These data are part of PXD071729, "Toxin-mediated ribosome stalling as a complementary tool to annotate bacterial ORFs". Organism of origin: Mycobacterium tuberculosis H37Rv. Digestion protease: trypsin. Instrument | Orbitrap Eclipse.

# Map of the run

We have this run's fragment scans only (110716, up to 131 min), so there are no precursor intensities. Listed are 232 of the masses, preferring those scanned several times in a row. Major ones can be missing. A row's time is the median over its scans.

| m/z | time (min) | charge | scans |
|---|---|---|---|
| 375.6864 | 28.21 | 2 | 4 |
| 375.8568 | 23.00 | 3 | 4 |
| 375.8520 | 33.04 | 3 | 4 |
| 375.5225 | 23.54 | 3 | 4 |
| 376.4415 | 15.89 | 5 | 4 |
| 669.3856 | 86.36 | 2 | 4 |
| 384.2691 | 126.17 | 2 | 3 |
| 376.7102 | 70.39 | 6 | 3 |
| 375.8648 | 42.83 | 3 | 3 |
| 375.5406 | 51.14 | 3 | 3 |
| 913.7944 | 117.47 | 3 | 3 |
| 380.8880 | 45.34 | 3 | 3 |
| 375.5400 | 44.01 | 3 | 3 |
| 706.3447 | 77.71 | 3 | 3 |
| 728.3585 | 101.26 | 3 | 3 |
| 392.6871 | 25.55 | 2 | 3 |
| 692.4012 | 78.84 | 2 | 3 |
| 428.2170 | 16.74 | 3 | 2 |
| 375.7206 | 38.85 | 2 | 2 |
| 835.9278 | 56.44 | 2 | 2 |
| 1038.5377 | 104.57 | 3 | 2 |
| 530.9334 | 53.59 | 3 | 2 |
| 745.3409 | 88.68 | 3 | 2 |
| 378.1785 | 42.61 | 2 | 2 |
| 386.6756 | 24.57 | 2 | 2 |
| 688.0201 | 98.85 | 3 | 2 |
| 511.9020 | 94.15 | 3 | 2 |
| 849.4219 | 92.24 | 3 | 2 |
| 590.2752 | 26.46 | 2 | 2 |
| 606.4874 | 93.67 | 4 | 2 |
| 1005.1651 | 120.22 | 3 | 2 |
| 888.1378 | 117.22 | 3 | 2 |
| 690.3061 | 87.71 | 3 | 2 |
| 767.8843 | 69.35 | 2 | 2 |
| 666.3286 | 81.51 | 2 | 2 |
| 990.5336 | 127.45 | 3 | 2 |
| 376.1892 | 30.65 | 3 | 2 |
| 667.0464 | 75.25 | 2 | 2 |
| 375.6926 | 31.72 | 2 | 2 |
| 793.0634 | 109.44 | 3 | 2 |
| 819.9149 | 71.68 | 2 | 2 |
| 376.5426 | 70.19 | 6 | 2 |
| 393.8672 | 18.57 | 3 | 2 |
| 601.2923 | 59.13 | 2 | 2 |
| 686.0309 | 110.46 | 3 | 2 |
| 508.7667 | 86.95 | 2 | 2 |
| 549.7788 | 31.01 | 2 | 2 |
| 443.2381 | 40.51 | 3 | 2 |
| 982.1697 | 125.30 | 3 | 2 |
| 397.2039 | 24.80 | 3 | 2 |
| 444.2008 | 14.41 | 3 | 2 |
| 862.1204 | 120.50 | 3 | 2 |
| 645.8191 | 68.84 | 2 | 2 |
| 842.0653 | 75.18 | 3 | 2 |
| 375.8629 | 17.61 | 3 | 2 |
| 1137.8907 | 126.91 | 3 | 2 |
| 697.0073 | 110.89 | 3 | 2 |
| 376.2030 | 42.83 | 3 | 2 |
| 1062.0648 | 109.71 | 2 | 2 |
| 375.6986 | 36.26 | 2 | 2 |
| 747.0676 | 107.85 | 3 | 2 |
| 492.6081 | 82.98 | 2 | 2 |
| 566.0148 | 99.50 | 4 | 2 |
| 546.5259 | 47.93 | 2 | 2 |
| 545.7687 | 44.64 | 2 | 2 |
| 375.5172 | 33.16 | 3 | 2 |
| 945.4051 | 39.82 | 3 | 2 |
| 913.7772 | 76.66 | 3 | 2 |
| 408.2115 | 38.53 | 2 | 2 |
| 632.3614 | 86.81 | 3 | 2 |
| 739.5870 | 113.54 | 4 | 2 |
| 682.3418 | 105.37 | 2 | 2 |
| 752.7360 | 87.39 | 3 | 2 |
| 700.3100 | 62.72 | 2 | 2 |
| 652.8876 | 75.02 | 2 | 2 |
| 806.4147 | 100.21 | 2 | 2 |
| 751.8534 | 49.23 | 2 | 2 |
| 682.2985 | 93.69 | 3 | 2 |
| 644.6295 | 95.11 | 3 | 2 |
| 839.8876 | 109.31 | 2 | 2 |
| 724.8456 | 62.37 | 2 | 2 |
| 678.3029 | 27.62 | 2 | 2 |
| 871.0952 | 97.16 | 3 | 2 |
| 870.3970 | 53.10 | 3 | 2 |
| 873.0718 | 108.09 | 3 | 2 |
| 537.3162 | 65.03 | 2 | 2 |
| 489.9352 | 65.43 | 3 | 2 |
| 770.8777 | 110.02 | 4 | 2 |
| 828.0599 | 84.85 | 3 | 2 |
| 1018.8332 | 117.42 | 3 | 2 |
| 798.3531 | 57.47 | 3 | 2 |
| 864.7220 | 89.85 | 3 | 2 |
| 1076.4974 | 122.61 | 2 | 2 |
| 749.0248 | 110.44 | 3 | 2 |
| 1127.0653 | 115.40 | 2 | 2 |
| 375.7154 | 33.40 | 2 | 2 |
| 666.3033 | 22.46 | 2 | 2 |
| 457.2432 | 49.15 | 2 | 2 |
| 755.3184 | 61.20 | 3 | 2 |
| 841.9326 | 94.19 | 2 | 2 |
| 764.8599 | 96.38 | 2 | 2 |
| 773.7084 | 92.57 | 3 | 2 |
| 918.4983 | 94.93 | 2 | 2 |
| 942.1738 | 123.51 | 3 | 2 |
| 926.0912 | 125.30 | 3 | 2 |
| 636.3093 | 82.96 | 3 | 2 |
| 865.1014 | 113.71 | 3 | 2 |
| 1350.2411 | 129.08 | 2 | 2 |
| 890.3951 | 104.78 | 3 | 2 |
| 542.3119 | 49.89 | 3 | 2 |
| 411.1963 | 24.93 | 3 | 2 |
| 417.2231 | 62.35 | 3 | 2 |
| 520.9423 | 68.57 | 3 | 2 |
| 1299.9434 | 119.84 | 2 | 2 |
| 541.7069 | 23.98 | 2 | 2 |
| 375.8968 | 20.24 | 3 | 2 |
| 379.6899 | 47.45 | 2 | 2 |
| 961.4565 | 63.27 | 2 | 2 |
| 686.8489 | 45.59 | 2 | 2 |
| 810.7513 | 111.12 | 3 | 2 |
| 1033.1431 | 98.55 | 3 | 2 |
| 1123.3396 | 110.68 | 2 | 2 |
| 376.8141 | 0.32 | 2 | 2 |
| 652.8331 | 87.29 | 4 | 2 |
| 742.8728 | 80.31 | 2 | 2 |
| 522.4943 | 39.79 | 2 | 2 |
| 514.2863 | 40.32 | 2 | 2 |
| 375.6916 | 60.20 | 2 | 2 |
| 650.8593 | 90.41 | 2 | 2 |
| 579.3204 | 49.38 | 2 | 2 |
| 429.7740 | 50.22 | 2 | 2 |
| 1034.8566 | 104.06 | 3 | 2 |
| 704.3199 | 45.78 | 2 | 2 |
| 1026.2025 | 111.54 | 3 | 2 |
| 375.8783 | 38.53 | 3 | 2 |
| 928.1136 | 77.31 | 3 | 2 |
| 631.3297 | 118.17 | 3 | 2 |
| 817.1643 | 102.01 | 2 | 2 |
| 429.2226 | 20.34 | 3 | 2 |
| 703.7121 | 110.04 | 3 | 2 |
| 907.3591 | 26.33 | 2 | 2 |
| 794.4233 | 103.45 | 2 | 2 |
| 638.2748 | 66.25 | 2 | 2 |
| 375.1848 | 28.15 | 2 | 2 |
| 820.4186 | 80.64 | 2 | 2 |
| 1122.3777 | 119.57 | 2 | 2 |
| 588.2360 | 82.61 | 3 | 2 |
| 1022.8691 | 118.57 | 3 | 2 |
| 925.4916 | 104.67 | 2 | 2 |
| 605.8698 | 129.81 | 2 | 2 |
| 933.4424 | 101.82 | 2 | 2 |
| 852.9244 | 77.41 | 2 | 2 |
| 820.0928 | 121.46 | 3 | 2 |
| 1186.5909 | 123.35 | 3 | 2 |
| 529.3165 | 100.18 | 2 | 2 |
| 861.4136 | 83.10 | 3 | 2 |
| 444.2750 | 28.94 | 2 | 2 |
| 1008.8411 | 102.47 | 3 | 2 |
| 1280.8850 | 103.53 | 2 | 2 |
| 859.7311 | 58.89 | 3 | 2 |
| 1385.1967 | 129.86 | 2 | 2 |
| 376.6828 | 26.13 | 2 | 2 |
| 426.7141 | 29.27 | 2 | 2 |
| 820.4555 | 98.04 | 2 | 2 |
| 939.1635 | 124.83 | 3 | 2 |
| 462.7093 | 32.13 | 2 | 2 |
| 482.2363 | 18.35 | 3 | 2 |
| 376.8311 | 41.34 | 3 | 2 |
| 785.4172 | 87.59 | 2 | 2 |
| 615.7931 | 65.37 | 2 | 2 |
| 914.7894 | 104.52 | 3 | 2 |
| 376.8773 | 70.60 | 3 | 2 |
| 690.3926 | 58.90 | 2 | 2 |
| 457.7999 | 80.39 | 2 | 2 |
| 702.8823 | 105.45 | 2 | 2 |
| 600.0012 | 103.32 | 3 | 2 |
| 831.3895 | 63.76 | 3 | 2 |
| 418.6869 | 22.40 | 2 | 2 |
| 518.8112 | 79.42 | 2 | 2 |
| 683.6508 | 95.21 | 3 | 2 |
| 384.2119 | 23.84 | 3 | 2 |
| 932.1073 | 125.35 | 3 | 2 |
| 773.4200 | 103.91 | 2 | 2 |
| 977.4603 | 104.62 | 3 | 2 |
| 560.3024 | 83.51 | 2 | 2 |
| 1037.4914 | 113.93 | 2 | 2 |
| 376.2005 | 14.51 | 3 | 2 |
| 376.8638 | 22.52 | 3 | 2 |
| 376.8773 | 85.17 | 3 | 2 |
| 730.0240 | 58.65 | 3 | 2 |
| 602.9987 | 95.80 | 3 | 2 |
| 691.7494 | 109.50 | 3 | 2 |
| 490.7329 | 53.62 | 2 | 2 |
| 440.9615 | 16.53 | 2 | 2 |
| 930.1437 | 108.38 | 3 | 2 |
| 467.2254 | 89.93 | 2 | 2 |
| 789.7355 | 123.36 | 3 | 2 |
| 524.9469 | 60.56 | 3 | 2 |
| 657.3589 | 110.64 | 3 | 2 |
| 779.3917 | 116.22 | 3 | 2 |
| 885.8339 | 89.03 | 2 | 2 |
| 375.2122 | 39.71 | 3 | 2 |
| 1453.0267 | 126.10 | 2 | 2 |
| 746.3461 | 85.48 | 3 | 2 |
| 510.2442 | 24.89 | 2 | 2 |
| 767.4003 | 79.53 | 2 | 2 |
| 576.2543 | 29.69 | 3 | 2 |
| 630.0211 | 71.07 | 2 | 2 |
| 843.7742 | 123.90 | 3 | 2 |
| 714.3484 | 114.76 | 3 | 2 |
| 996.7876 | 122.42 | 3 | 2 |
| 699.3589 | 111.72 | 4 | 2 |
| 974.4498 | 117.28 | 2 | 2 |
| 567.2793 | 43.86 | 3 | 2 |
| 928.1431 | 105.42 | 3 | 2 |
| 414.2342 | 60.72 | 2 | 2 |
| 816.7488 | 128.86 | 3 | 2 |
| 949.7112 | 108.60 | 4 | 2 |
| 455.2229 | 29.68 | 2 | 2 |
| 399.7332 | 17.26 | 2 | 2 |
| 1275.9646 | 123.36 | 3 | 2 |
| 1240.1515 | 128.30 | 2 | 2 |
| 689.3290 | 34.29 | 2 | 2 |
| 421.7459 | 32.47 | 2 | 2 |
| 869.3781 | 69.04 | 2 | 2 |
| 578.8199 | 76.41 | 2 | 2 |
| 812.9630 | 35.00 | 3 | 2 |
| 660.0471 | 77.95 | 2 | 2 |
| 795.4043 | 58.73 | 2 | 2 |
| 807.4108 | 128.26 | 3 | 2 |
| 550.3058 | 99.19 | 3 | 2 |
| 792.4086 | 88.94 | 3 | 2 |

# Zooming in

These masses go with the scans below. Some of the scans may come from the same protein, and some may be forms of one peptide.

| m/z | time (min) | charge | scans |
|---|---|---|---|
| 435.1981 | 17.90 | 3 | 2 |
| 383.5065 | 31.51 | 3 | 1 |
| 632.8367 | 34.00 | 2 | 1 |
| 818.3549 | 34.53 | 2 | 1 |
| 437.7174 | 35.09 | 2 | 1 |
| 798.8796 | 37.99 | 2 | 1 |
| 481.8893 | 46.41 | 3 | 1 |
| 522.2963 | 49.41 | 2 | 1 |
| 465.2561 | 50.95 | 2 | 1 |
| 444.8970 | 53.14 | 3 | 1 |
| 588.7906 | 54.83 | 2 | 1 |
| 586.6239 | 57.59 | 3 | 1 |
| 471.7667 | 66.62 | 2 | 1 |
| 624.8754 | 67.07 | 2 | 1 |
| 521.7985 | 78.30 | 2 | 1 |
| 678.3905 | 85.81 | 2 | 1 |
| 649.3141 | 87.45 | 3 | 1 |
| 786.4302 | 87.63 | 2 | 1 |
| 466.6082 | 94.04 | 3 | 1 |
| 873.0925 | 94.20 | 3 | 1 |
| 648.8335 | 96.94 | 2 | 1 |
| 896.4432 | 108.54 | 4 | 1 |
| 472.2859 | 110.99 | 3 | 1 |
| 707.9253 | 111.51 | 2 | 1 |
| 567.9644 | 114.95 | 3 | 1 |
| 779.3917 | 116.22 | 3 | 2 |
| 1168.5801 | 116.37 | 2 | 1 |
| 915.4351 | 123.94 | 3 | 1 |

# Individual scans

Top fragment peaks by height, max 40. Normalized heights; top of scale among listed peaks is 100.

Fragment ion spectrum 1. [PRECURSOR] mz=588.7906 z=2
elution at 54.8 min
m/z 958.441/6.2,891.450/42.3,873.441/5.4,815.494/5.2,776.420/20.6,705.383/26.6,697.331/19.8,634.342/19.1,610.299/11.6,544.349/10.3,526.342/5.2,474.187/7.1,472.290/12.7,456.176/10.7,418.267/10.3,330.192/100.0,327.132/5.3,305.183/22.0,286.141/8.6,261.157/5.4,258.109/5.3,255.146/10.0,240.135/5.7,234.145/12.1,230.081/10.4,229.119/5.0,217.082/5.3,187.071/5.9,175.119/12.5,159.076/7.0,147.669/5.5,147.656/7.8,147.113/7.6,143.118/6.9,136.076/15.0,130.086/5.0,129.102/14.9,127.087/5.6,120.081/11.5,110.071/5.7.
Labelled peaks:
y1+ 147.11
y2+ 234.15
y3+ 305.18
y4+ 418.27
y6+ 634.34
y7+ 705.38
y8+ 776.42
y9+ 891.45
b3+ 286.14
y1-H2O+ 129.10
y1-NH3+ 130.09
y9-H2O+ 873.44
internal DAA 258.11
Peptide matches: {"DGIDAASEIASK": "high"}
Protein: Transcriptional regulatory protein PdtaR (pdtaR, P9WGM3)

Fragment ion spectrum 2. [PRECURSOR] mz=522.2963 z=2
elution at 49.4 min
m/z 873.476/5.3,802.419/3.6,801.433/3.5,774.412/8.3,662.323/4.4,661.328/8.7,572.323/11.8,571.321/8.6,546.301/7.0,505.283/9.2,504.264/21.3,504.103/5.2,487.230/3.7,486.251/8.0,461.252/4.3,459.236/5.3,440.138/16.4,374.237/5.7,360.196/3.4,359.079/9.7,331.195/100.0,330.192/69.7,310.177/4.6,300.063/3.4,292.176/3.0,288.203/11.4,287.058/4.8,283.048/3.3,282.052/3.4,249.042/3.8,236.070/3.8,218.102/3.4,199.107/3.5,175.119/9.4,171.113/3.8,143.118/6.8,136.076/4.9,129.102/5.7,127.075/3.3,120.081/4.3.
Labelled peaks:
y1+ 175.12
y6+ 546.30
y7+ 661.33
y8+ 774.41
y9+ 873.48
b2+ 171.11
a2+ 143.12
Peptide matches: {"AVVIDGAGSVR": "fairly high"}
Protein: Probable zinc-binding alcohol dehydrogenase Rv1895 (Rv1895, O07737)

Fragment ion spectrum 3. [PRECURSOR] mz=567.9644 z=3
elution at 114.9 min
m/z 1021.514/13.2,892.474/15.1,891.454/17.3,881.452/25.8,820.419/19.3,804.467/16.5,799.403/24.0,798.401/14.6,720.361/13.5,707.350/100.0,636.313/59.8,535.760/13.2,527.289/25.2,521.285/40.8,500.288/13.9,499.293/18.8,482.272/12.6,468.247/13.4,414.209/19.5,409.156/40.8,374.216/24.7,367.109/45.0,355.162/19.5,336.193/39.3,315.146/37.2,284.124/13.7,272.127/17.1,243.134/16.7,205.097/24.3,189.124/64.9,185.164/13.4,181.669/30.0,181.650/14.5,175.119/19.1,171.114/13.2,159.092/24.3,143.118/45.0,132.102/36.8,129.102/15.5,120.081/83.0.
Labelled peaks:
y1+ 175.12
y4+ 374.22
y5+ 521.29
y6+ 636.31
y7+ 707.35
y8+ 820.42
y9+ 891.45
b3+ 315.15
b4+ 414.21
b5+ 527.29
b9+ 881.45
internal PAD 284.12
internal PADA 355.16
internal PADAI 468.25
imm(F) 120.08
imm(W) 159.09
Peptide matches: {"AGWVLPADAIADFAAGR via the M+1 peak": "high"}
Protein: Conserved protein (Rv3040c, O53287)

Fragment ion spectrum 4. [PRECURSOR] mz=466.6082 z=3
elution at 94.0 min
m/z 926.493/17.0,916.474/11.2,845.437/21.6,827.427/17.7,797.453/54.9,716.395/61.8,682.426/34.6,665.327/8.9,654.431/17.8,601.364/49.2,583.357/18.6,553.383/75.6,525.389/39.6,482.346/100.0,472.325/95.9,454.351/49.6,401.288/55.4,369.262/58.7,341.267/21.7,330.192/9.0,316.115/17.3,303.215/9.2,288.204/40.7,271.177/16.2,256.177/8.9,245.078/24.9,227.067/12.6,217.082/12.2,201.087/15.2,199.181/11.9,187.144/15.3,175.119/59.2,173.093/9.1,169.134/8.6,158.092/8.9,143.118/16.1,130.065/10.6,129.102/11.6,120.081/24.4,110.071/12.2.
Labelled peaks:
y1+ 175.12
y2+ 288.20
y3+ 401.29
y4+ 472.33
y5+ 601.36
y6+ 716.40
y7+ 845.44
y8+ 916.47
b2+ 256.18
b3+ 369.26
b4+ 482.35
b5+ 553.38
b6+ 682.43
b7+ 797.45
b8+ 926.49
y1-NH3+ 158.09
y2-NH3+ 271.18
y5-H2O+ 583.36
y7-H2O+ 827.43
b2-NH3++ 120.08
a3+ 341.27
a4+ 454.35
a5+ 525.39
a6+ 654.43
internal AE-CO 173.09
internal AE 201.09
internal ED-CO 217.08
internal ED-H2O 227.07
internal ED 245.08
internal AED 316.12
Peptide matches: {"RVLIAEDEALIR": "high"}
Protein: Transcriptional regulatory protein PdtaR (pdtaR, P9WGM3)

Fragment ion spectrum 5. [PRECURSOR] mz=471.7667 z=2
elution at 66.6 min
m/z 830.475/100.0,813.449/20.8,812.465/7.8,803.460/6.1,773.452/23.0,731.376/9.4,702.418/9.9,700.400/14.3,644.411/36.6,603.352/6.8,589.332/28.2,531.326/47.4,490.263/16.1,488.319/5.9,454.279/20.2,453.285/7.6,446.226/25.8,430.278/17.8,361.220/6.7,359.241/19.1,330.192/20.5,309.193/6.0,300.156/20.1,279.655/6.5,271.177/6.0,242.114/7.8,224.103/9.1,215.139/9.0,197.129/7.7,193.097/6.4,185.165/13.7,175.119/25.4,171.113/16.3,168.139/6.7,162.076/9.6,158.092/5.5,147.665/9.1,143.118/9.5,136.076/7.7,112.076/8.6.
Labelled peaks:
y1+ 175.12
y4+ 488.32
y5+ 603.35
y6+ 700.40
y1-NH3+ 158.09
y2-NH3+ 271.18
a2+ 215.14
Peptide matches: {"LEPDSILR": "fairly high"}
Protein: Galactofuranosyltransferase GlfT2 (glfT2, O53585)
Looks chimeric with: IGELTAALR, 2+, precursor 472.28. Ions: b2+ 171.11, b3+ 300.16, y3+ 359.24, y4+ 430.28, y5+ 531.33, y6+ 644.41, y7+ 773.45, y8+ 830.48

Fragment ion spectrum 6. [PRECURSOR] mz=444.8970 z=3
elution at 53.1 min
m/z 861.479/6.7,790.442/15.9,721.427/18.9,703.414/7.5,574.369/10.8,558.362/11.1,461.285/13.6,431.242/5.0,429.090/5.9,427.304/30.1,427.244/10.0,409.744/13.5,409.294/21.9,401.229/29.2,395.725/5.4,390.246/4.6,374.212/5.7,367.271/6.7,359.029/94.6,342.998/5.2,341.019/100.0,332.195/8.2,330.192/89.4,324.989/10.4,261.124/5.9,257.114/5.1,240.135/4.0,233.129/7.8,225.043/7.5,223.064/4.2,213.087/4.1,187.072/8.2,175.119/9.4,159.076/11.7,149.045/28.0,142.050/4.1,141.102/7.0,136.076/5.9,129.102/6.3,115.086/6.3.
Relative to scan 1, this peptide measures about 156.10 Da heavier. Shifted by that mass: scan 1's y2+ to 390.25 (y3+ here), y3+ to 461.29 (y4+ here), y4+ to 574.37 (y5+ here), y6+ to 790.44 (y7+ here), y7+ to 861.48 (y8+ here).
Labelled peaks:
y1+ 175.12
y3+ 390.25
y4+ 461.29
y5+ 574.37
y6+ 703.41
y7+ 790.44
y7++ 395.73
y8+ 861.48
y8++ 431.24
Peptide matches: {"DGIDAASEIASKR": "fairly high"}
Protein: Transcriptional regulatory protein PdtaR (pdtaR, P9WGM3)

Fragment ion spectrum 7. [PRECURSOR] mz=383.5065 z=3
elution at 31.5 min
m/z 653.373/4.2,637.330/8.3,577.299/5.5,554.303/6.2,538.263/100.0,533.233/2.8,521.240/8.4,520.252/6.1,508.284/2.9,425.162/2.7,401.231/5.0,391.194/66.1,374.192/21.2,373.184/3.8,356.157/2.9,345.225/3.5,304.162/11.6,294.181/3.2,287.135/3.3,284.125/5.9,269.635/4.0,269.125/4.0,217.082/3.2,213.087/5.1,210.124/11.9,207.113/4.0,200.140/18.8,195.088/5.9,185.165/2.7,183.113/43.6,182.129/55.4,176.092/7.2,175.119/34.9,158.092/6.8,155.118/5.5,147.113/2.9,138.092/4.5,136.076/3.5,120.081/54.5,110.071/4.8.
Labelled peaks:
y1+ 147.11
y2+ 294.18
y3++ 183.11
y5+ 577.30
b2+ 195.09
b4-H2O+ 425.16
b4-H2O++ 213.09
internal PDA 284.13
imm(H) 110.07
imm(F) 120.08
Peptide matches: {"HGM[+15.9949]TEPDAFK": "high"}
Protein: Transcriptional regulatory protein PdtaR (pdtaR, P9WGM3)

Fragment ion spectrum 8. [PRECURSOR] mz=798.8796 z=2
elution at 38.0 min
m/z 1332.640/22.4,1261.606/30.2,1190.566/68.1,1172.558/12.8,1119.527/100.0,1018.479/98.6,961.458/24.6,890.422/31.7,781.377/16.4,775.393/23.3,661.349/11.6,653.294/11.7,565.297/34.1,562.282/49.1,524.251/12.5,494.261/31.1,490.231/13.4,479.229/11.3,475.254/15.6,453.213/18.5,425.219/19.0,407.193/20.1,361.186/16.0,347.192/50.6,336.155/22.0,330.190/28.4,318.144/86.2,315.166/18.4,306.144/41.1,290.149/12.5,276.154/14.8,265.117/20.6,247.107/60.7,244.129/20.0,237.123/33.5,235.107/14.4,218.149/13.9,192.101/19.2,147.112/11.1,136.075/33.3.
Labelled peaks:
y1+ 147.11
y2+ 218.15
y3+ 347.19
y4+ 475.25
y5+ 562.28
y6+ 661.35
y7+ 775.39
y8+ 890.42
y9+ 961.46
y10+ 1018.48
y11+ 1119.53
y12+ 1190.57
y13+ 1261.61
y14+ 1332.64
b2+ 265.12
b3+ 336.16
b4+ 407.19
y12-H2O+ 1172.56
b2-H2O+ 247.11
b3-H2O+ 318.14
a2+ 237.12
internal TAA 244.13
internal VSQ 315.17
imm(Y) 136.08
Peptide matches: {"YTAAATGADNVSQEAK": "high"}
Protein: Uncharacterized protein Rv2226 (Rv2226, P9WLH9) (or a close relative)

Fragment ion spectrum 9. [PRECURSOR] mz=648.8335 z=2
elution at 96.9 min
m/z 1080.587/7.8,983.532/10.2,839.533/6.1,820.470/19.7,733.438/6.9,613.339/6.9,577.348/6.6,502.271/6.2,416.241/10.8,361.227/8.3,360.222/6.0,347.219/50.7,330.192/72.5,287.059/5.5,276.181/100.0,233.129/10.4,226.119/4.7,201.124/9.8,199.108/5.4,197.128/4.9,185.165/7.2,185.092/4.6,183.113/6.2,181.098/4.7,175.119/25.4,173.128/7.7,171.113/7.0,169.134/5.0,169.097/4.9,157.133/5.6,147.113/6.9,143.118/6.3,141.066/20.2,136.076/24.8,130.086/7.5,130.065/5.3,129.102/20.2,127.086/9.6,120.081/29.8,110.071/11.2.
Labelled peaks:
y1+ 175.12
y5+ 577.35
y7+ 733.44
y8+ 820.47
y9+ 983.53
y10+ 1080.59
imm(F) 120.08
imm(Y) 136.08
Peptide matches: {"DTPYSGVAAIFR": "high"}
Protein: Probable UDP-glucose 4-epimerase GalE3 (Galactowaldenase) (UDP-galactose 4-epimerase) (Uridine diphosphate galactose 4-epimerase) (Uridine diphospho-galactose 4-epimerase) (galE3, L7N670)

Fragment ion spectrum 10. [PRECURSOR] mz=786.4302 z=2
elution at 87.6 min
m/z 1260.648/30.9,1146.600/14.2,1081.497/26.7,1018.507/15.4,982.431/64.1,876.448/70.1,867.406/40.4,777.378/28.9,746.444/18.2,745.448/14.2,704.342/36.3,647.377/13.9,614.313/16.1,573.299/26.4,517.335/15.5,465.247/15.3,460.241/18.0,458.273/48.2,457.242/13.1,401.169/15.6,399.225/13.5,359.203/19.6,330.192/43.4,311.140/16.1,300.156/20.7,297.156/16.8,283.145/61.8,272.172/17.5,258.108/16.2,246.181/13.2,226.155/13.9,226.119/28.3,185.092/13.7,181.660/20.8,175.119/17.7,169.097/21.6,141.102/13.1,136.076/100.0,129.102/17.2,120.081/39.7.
Labelled peaks:
y4+ 460.24
b3+ 300.16
b4+ 399.23
Peptide matches: {"VAEVVLETLGTPKDT": "low"}
Protein: Transcriptional regulatory protein PdtaR (pdtaR, P9WGM3), if the peptide is right
Looks chimeric with: KAGEVEYVPSSEVDYMDVSPR, 3+, precursor 786.37. Ions: y1+ 175.12, y2+ 272.17, y3+ 359.20, y4+ 458.27, y5+ 573.30, b6+ 614.31, y6+ 704.34, b7+ 777.38, y7+ 867.41, b8+ 876.45, y8+ 982.43, y9+ 1081.50

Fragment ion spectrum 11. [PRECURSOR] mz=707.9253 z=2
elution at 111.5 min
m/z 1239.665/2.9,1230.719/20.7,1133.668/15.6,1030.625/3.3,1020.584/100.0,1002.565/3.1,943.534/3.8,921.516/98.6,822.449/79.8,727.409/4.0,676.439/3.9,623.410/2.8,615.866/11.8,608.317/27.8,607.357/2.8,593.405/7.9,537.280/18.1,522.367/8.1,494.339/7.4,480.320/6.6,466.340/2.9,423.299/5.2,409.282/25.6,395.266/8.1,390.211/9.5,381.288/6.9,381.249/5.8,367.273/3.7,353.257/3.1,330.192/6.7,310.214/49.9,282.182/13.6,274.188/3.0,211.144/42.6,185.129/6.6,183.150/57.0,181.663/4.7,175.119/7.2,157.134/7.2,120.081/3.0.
Labelled peaks:
y1+ 175.12
y3+ 390.21
y4+ 537.28
y5+ 608.32
y7+ 822.45
y8+ 921.52
y9+ 1020.58
y10+ 1133.67
y11+ 1230.72
y11++ 615.87
b2+ 185.13
b3+ 282.18
b4+ 395.27
b5+ 494.34
b6+ 593.41
y11-NH3++ 607.36
a2+ 157.13
a4+ 367.27
a5+ 466.34
internal PI-CO 183.15
internal PI 211.14
internal PIV 310.21
internal APIV 381.25
internal PIVV 409.28
internal PIVVL 522.37
internal PIVVLT 623.41
imm(F) 120.08
Peptide matches: {"IAPIVVLTAFSQR": "high"}
Protein: Transcriptional regulatory protein PdtaR (pdtaR, P9WGM3)

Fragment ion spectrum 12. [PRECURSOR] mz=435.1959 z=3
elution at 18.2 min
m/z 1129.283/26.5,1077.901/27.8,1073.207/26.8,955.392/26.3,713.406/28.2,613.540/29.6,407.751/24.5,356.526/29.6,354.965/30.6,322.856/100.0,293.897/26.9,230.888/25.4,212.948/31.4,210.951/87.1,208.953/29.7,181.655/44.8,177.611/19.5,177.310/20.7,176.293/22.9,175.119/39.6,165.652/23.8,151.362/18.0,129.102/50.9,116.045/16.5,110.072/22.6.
Labelled peaks: -
Peptide matches: no reliable match

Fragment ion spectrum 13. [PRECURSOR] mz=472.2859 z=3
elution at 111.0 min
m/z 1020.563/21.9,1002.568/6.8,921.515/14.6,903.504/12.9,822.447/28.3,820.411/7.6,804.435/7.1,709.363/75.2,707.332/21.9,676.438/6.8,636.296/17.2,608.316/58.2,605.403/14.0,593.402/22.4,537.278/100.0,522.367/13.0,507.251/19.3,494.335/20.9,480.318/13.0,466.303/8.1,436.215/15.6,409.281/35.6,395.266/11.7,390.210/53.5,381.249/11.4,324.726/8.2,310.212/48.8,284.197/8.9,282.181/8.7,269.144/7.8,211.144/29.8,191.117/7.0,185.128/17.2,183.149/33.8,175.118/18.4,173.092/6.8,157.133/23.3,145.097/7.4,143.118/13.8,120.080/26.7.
The same neutral mass as scan 11, at another charge. The peaks in common include scan 11's b5+, b6+, y1+, y3+, y4+, y5+, y7+ and y8+.
Labelled peaks:
y1+ 175.12
y3+ 390.21
y4+ 537.28
y4++ 269.14
y5+ 608.32
y6+ 709.36
y7+ 822.45
y8+ 921.52
b2+ 185.13
b3+ 282.18
b4+ 395.27
b5+ 494.34
b6+ 593.40
y7-H2O+ 804.44
y8-H2O+ 903.50
y9-H2O+ 1002.57
a2+ 157.13
internal TA-CO 145.10
internal TA 173.09
internal PI-CO 183.15
internal PI 211.14
internal PIV 310.21
internal APIV 381.25
internal PIVV 409.28
internal PIVVL 522.37
imm(F) 120.08
Peptide matches: {"IAPIVVLTAFSQR": "high"}
Protein: Transcriptional regulatory protein PdtaR (pdtaR, P9WGM3)

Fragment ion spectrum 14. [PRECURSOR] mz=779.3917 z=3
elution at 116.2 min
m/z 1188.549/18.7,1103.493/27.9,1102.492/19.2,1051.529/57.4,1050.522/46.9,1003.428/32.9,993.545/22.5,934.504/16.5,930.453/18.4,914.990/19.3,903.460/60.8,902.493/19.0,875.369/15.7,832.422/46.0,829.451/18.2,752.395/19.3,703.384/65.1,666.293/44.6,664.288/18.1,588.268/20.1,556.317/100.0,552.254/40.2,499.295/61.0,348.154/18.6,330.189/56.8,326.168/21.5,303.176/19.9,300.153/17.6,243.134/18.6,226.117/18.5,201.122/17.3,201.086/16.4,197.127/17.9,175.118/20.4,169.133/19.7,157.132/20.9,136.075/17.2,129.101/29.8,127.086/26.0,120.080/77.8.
Labelled peaks:
y1+ 175.12
y3+ 303.18
y5+ 499.30
y6+ 556.32
y7+ 703.38
y8+ 832.42
y9+ 903.46
y10+ 1050.52
b9+ 930.45
a2+ 157.13
internal PV-CO 169.13
internal PV 197.13
internal AE 201.09
internal PVE 326.17
internal FAE 348.15
imm(F) 120.08
y10+ isotope 1051.53
Peptide matches: {"ALPVEFDSAEQVFAEFGPVAGR": "fairly high"}
Protein: Possible hydrolase (Rv3591c, I6YGL1)

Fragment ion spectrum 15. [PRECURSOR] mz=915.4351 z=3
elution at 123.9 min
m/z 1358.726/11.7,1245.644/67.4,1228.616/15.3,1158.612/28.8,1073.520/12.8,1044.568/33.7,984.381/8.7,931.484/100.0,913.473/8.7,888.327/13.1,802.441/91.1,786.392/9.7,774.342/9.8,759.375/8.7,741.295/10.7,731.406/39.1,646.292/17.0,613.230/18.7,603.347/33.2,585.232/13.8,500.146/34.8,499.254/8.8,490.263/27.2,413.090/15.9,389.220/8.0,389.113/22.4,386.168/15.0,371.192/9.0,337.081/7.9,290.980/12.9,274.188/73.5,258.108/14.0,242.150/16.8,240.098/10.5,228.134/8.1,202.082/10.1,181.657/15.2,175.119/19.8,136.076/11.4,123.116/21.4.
Labelled peaks:
y1+ 175.12
y2+ 274.19
y4+ 490.26
y5+ 603.35
y6+ 731.41
y7+ 802.44
y8+ 931.48
y9+ 1044.57
y10+ 1158.61
y11+ 1245.64
y12+ 1358.73
b4+ 500.15
b5+ 613.23
b6+ 741.30
b7+ 888.33
y8-H2O+ 913.47
y11-NH3+ 1228.62
b8-NH3+ 984.38
a5+ 585.23
internal SN 202.08
internal NL 228.13
internal QE-H2O 240.10
internal QL 242.15
internal QE 258.11
internal C[+47.9847]GQ 337.08
internal IQE 371.19
internal QEQ 386.17
internal IQEQ 499.25
imm(Y) 136.08
Peptide matches: {"YC[+47.9847]GQLQM[+15.9949]IQEQISNLEAQITDVR": "fairly high"}
Protein: Keratin, type I cytoskeletal 9 (KRT9, P35527, Homo sapiens) (or a close relative), a common contaminant

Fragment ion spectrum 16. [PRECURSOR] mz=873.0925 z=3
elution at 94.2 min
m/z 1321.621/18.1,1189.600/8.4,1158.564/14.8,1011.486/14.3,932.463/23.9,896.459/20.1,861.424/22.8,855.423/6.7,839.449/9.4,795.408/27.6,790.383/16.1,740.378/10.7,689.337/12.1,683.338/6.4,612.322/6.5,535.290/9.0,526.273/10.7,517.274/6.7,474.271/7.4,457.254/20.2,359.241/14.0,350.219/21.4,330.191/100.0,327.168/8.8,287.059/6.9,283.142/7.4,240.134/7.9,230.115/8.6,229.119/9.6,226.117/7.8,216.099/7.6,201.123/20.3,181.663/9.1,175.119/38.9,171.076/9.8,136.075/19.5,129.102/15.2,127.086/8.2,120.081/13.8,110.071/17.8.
Labelled peaks:
y1+ 175.12
y3+ 359.24
y4+ 474.27
y7+ 795.41
y8+ 896.46
y9+ 1011.49
y10+ 1158.56
y11+ 1321.62
b2+ 229.12
a2+ 201.12
internal PTQ 327.17
internal PTQQLD 683.34
imm(H) 110.07
imm(F) 120.08
imm(Y) 136.08
Peptide matches: {"VEQSPTQQLDAVYFDTPSHDLAR": "fairly high"}
Protein: Uncharacterized protein Rv2226 (Rv2226, P9WLH9) (or a close relative)

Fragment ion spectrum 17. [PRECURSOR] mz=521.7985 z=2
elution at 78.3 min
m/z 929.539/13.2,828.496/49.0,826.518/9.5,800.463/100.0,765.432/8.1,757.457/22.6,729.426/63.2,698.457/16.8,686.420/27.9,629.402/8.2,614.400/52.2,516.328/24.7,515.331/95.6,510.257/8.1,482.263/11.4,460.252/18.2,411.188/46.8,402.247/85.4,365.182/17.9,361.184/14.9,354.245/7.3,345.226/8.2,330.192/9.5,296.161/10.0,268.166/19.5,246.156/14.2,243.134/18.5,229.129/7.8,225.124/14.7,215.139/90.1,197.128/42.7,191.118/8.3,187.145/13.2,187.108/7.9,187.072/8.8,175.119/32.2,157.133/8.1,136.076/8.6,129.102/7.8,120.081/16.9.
Labelled peaks:
y1+ 175.12
y2+ 246.16
y3+ 345.23
y4+ 402.25
y5+ 515.33
y6+ 614.40
y7+ 729.43
y8+ 800.46
b2+ 243.13
y2-NH3+ 229.13
b2-H2O+ 225.12
b3-H2O+ 296.16
b4-H2O+ 411.19
b5-H2O+ 510.26
a2+ 215.14
internal AD 187.07
Peptide matches: {"ELADVLGVAR": "high"}
Protein: Uncharacterized protein Rv2226 (Rv2226, P9WLH9)
Looks chimeric with: LTAAGLVLER, 2+, precursor 521.82. Ions: y5+ 629.40, y6+ 686.42, y7+ 757.46, y8+ 828.50, y9+ 929.54

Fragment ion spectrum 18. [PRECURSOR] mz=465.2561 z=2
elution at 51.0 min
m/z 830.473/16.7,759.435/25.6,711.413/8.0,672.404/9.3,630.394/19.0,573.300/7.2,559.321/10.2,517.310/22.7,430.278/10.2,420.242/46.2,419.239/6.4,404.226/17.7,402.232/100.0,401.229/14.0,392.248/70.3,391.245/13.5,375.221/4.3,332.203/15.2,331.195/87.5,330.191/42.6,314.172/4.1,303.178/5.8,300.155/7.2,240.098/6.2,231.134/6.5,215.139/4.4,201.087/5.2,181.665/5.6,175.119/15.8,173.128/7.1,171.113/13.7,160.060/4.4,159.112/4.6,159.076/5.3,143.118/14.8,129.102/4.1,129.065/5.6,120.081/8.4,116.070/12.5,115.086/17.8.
Labelled peaks:
y1+ 175.12
y4+ 430.28
y5+ 559.32
y6+ 672.40
b2-H2O+ 240.10
Peptide matches: {"EQLEAALR": "fairly high"}
Protein: Uncharacterized protein Rv2226 (Rv2226, P9WLH9) (or a close relative)
Looks chimeric with: VAELITGAR, 2+, precursor 465.27. Ions: b2+ 171.11, b3+ 300.16, y3+ 303.18, y4+ 404.23, y5+ 517.31, y6+ 630.39, y7+ 759.44, y8+ 830.47

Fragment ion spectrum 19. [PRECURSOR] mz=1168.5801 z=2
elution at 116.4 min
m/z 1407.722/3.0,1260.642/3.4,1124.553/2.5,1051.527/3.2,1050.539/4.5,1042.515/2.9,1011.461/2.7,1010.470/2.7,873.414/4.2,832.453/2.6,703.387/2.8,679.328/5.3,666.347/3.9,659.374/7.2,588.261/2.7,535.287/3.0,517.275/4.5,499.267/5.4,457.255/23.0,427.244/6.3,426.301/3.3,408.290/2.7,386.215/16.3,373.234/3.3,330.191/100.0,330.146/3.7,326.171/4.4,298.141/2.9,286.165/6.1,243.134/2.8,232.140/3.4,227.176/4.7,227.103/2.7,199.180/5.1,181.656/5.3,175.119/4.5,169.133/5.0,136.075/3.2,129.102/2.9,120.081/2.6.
The same neutral mass as scan 14, at another charge and at about the same time. Shared peaks include scan 14's y1+, y7+ and y10+.
Labelled peaks:
y1+ 175.12
y2+ 232.14
y7+ 703.39
y10+ 1050.54
y12-NH3+ 1260.64
y21-NH3++ 1124.55
imm(F) 120.08
Peptide matches: {"ALPVEFDSAEQVFAEFGPVAGR": "low"}
Protein: Possible hydrolase (Rv3591c, I6YGL1), if the peptide is right

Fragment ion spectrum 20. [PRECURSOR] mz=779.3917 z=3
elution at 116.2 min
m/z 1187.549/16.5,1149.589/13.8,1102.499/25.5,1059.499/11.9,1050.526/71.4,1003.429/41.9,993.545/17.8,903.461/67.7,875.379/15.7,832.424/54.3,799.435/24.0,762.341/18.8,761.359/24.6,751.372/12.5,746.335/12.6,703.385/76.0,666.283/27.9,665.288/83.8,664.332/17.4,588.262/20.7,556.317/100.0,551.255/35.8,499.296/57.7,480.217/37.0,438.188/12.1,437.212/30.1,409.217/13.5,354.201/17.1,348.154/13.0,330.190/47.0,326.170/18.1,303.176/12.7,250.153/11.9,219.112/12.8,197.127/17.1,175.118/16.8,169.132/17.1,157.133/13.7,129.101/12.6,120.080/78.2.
The same precursor as scan 14 and at about the same time. The peaks in common include scan 14's y1+, y3+, y5+, y6+, y7+, y8+, y9+ and y10+.
Labelled peaks:
y1+ 175.12
y3+ 303.18
y5+ 499.30
y5++ 250.15
y6+ 556.32
y7+ 703.39
y8+ 832.42
y9+ 903.46
y10+ 1050.53
y11+ 1149.59
b10+ 1059.50
b11+ 1187.55
a2+ 157.13
internal PV-CO 169.13
internal PV 197.13
internal FA 219.11
internal PVE 326.17
internal FAE 348.15
internal PVEFD 588.26
imm(F) 120.08
Peptide matches: {"ALPVEFDSAEQVFAEFGPVAGR": "fairly high"}
Protein: Possible hydrolase (Rv3591c, I6YGL1)

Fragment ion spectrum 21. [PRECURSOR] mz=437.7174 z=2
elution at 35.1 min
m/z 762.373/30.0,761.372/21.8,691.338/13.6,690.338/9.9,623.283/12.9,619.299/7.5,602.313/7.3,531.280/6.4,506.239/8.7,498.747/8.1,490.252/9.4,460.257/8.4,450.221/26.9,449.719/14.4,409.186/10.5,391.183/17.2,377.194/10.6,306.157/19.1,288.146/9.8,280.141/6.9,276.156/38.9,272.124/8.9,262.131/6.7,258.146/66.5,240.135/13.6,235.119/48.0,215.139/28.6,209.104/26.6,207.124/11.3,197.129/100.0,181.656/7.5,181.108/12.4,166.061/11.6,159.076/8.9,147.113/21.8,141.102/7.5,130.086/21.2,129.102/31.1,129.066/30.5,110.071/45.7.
Labelled peaks:
y4+ 460.26
a2+ 159.08
Peptide matches: {"DAEVLGDR": "low"}
Protein: Uncharacterized protein Rv2226 (Rv2226, P9WLH9) (or a close relative), if the peptide is right

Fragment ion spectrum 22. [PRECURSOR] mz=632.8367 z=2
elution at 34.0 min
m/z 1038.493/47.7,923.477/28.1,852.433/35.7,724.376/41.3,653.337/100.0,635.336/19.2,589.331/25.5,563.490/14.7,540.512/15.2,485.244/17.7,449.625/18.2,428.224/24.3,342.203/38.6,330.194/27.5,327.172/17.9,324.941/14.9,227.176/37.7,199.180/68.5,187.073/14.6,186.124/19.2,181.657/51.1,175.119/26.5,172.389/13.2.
Labelled peaks:
y4+ 428.22
y5+ 485.24
y7+ 653.34
y7++ 327.17
y8+ 724.38
y10+ 852.43
y11+ 923.48
y12+ 1038.49
b2+ 227.18
b3+ 342.20
y7-H2O+ 635.34
a2+ 199.18
internal DA 187.07
Peptide matches: {"LLDAGAAPAGHGSK": "high"}
Protein: Uncharacterized protein Rv2226 (Rv2226, P9WLH9) (or a close relative)

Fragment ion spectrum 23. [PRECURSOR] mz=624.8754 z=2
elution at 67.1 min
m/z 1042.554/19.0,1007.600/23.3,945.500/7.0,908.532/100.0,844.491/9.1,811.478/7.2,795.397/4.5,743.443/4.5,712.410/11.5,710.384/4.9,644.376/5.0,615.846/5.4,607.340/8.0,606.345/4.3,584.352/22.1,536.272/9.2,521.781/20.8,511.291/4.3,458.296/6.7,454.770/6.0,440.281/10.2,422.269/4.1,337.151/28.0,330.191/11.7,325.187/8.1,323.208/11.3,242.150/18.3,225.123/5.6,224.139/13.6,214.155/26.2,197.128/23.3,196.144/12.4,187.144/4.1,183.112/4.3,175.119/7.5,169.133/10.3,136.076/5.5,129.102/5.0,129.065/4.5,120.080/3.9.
Labelled peaks:
y1+ 175.12
y5+ 584.35
y6+ 712.41
y7+ 811.48
y8+ 908.53
y8++ 454.77
y9+ 1007.60
b2+ 242.15
b2-H2O+ 224.14
b2-NH3+ 225.12
b3-H2O+ 323.21
a2+ 214.16
internal VP-CO 169.13
internal VP 197.13
internal PVQ 325.19
Peptide matches: {"QIVPVQPQLAR": "high"}
Protein: Conserved protein (Rv3040c, O53287)

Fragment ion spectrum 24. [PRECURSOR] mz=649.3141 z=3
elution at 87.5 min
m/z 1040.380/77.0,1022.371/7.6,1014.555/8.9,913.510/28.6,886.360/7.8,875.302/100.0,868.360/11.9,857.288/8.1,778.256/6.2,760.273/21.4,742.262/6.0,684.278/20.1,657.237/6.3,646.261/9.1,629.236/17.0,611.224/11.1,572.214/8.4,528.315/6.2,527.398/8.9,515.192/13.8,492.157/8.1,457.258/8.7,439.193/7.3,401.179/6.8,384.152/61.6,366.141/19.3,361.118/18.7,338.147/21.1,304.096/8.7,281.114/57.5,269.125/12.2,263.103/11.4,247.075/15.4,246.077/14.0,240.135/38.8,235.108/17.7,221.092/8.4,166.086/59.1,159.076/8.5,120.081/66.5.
Labelled peaks:
y8+ 913.51
y8++ 457.26
y9+ 1014.56
b3+ 361.12
b6++ 338.15
Peptide matches: {"AEC[+57.0215]ASREQTQNRTAPAR": "low"}
Protein: Uncharacterized protein (DSJ38_15435, A0AB73YMC4), if the peptide is right

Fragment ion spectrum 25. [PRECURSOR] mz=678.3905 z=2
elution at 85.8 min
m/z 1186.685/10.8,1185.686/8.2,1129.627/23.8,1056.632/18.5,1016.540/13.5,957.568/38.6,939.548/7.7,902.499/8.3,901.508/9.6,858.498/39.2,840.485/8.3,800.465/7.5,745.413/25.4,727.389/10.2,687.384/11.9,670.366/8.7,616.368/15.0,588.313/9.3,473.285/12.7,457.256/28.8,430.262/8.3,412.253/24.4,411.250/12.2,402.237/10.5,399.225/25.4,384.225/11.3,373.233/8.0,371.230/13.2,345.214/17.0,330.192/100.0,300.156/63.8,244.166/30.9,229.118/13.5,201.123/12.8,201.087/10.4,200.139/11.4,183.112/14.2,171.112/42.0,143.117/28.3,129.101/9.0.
Labelled peaks:
y2+ 244.17
y3+ 345.21
y4+ 402.24
y6+ 616.37
y7+ 745.41
y8+ 858.50
y9+ 957.57
y10+ 1056.63
y11+ 1185.69
b2+ 171.11
b3+ 300.16
b4+ 399.23
y1-H2O+ 129.10
y4-H2O+ 384.23
y8-H2O+ 840.49
y9-H2O+ 939.55
a2+ 143.12
a4+ 371.23
internal AE 201.09
internal EV-CO 201.12
internal EV 229.12
y11+ isotope 1186.69
Peptide matches: {"VAEVVLETLGTPK": "high"}
Protein: Transcriptional regulatory protein PdtaR (pdtaR, P9WGM3)
Looks chimeric with: QVLDTLVDAGVAR, 2+, precursor 678.88. Ions: y5+ 473.29, y6+ 588.31, y7+ 687.38, y8+ 800.47, y9+ 901.51, y10+ 1016.54, y11+ 1129.63

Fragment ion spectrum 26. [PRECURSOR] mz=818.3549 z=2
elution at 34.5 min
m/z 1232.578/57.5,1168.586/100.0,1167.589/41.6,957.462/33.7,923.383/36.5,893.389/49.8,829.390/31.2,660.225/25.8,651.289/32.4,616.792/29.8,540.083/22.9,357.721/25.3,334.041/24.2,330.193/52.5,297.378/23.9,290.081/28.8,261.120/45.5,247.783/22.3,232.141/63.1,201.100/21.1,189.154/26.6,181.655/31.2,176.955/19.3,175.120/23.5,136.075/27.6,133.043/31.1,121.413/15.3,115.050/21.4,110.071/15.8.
Labelled peaks: -
Peptide matches: no peptide assigned

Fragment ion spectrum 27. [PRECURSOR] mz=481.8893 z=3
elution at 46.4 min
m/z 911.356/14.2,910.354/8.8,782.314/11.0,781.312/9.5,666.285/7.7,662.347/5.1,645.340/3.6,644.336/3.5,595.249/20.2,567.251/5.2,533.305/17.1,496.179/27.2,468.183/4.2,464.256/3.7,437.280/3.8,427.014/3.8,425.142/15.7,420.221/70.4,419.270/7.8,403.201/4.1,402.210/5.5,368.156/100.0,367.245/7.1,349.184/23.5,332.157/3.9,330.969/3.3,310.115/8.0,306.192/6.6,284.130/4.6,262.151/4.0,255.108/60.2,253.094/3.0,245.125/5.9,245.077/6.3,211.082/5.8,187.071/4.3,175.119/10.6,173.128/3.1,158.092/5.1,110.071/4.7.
Labelled peaks:
y1+ 175.12
y2+ 262.15
y3+ 349.18
y4+ 420.22
y5+ 533.31
y6+ 662.35
b3+ 310.12
b4+ 425.14
b5+ 496.18
b6+ 595.25
b7+ 666.29
b8+ 781.31
b9+ 910.35
y1-NH3+ 158.09
y2-NH3+ 245.13
y3-NH3+ 332.16
y4-H2O+ 402.21
y6-H2O+ 644.34
a5+ 468.18
a6+ 567.25
internal DA 187.07
internal DE 245.08
internal HD 253.09
imm(H) 110.07
y6-H2O+ isotope 645.34
b8+ isotope 782.31
b9+ isotope 911.36
Peptide matches: {"DGHDAVADEIASSR via the M+1 peak": "fairly high"}
Protein: 5-methyltetrahydropteroyltriglutamate--homocysteine methyltransferase (metE, P9WK07)

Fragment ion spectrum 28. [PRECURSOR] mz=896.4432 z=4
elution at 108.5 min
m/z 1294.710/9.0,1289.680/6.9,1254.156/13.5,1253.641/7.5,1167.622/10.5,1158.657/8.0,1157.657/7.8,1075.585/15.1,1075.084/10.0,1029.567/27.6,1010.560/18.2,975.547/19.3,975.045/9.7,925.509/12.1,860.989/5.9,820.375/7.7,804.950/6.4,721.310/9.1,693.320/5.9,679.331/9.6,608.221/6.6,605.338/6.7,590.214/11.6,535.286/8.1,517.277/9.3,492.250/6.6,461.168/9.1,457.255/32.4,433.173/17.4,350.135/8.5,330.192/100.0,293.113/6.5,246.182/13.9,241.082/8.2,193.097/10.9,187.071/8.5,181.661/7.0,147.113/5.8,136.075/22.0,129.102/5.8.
Labelled peaks:
y1+ 147.11
y2+ 246.18
y4+ 492.25
y5+ 605.34
y9+ 1029.57
y10+ 1157.66
y11+ 1294.71
y15++ 860.99
y16++ 925.51
y17++ 975.05
y18++ 1010.56
y19++ 1075.08
y21++ 1167.62
y23++ 1253.64
b5+ 608.22
b6+ 721.31
b7+ 820.38
y1-H2O+ 129.10
b2-H2O+ 241.08
b4-H2O+ 461.17
b5-H2O+ 590.21
internal EG 187.07
internal YE 293.11
internal EGY 350.14
imm(Y) 136.08
y17++ isotope 975.55
y19++ isotope 1075.59
y10+ isotope 1158.66
Peptide matches: {"EEGYEIVGEAGDGQEAVELAELHKPDLVIMDVK": "high"}
Protein: Transcriptional regulatory protein PdtaR (pdtaR, P9WGM3)

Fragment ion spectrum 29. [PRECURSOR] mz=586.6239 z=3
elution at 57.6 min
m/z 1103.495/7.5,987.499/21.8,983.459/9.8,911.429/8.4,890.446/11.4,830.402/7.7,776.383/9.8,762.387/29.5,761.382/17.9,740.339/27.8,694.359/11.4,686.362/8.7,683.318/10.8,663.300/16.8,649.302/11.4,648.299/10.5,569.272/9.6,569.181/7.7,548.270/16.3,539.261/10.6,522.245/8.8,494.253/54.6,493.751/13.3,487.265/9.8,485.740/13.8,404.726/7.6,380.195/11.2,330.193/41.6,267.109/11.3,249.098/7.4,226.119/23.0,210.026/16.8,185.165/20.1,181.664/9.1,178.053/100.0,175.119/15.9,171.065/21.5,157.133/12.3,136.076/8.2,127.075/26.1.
Labelled peaks:
y1+ 175.12
y5+ 539.26
y7+ 683.32
y8+ 740.34
b6+ 694.36
imm(Y) 136.08
Peptide matches: {"LSIHDQPNLGGSGGYSR": "fairly high"}
Protein: Galactofuranosyltransferase GlfT2 (glfT2, O53585)

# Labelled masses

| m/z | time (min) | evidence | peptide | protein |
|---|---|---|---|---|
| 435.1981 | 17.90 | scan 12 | no label | - |
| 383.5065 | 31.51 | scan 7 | HGM[+15.9949]TEPDAFK | pdtaR |
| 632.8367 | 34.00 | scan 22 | LLDAGAAPAGHGSK | Rv2226 (or a close relative) |
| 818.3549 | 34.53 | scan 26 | no label | - |
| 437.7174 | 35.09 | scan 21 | DAEVLGDR (uncertain) | Rv2226 (or a close relative), if the peptide is right |
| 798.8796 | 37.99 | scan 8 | YTAAATGADNVSQEAK | Rv2226 (or a close relative) |
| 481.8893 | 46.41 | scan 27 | DGHDAVADEIASSR via the M+1 peak | metE |
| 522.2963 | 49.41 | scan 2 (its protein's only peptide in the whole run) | AVVIDGAGSVR | Rv1895 (rests on one peptide) |
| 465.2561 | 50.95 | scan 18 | EQLEAALR | Rv2226 (or a close relative) |
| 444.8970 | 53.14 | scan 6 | DGIDAASEIASKR | pdtaR |
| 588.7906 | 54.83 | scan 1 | DGIDAASEIASK | pdtaR |
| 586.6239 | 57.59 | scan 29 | LSIHDQPNLGGSGGYSR | glfT2 |
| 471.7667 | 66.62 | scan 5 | LEPDSILR | glfT2 |
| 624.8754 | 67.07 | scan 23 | QIVPVQPQLAR | Conserved protein (O53287) |
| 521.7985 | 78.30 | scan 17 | ELADVLGVAR | Rv2226 |
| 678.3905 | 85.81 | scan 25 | VAEVVLETLGTPK | pdtaR |
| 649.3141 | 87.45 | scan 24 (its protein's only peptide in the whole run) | AEC[+57.0215]ASREQTQNRTAPAR (uncertain) | Uncharacterized protein (A0AB73YMC4), if the peptide is right (rests on one peptide) |
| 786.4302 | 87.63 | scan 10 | VAEVVLETLGTPKDT (uncertain) | pdtaR, if the peptide is right |
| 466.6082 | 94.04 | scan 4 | RVLIAEDEALIR | pdtaR |
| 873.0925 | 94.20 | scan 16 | VEQSPTQQLDAVYFDTPSHDLAR | Rv2226 (or a close relative) |
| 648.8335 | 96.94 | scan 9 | DTPYSGVAAIFR | galE3 |
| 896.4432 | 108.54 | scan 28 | EEGYEIVGEAGDGQEAVELAELHKPDLVIMDVK | pdtaR |
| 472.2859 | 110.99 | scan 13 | IAPIVVLTAFSQR | pdtaR |
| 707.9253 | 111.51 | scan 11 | IAPIVVLTAFSQR | pdtaR |
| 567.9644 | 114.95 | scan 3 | AGWVLPADAIADFAAGR via the M+1 peak | Conserved protein (O53287) |
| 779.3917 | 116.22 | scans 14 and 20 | ALPVEFDSAEQVFAEFGPVAGR | Possible hydrolase (I6YGL1) |
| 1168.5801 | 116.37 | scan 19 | ALPVEFDSAEQVFAEFGPVAGR (uncertain) | Possible hydrolase (I6YGL1), if the peptide is right |
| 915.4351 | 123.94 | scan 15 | YC[+47.9847]GQLQM[+15.9949]IQEQISNLEAQITDVR | KRT9 of Homo sapiens (or a close relative), a contaminant |

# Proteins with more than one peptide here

- Scans 1, 4, 6, 7, 11, 13, 25 and 28: 7 peptides of Transcriptional regulatory protein PdtaR (pdtaR, P9WGM3). These scans cover residues 15-26, 35-67, 72-97, 166-175 and 191-203 of its 205 residues. Scan 10 may belong here too.
- Scans 3 and 23: 2 peptides of Conserved protein (Rv3040c, O53287). These scans cover residues 205-221 and 249-259 of its 288 residues.
- Scans 5 and 29: 2 peptides of Galactofuranosyltransferase GlfT2 (glfT2, O53585). These scans cover residues 222-238 and 261-268 of its 637 residues.
- Scans 8, 16, 17, 18 and 22: 5 peptides of Uncharacterized protein Rv2226 (Rv2226, P9WLH9). These scans cover residues 38-60, 198-211, 296-305, 428-443 and 495-502 of its 513 residues. 4 of the peptides could also come from a close relative. Scan 21 may belong here too.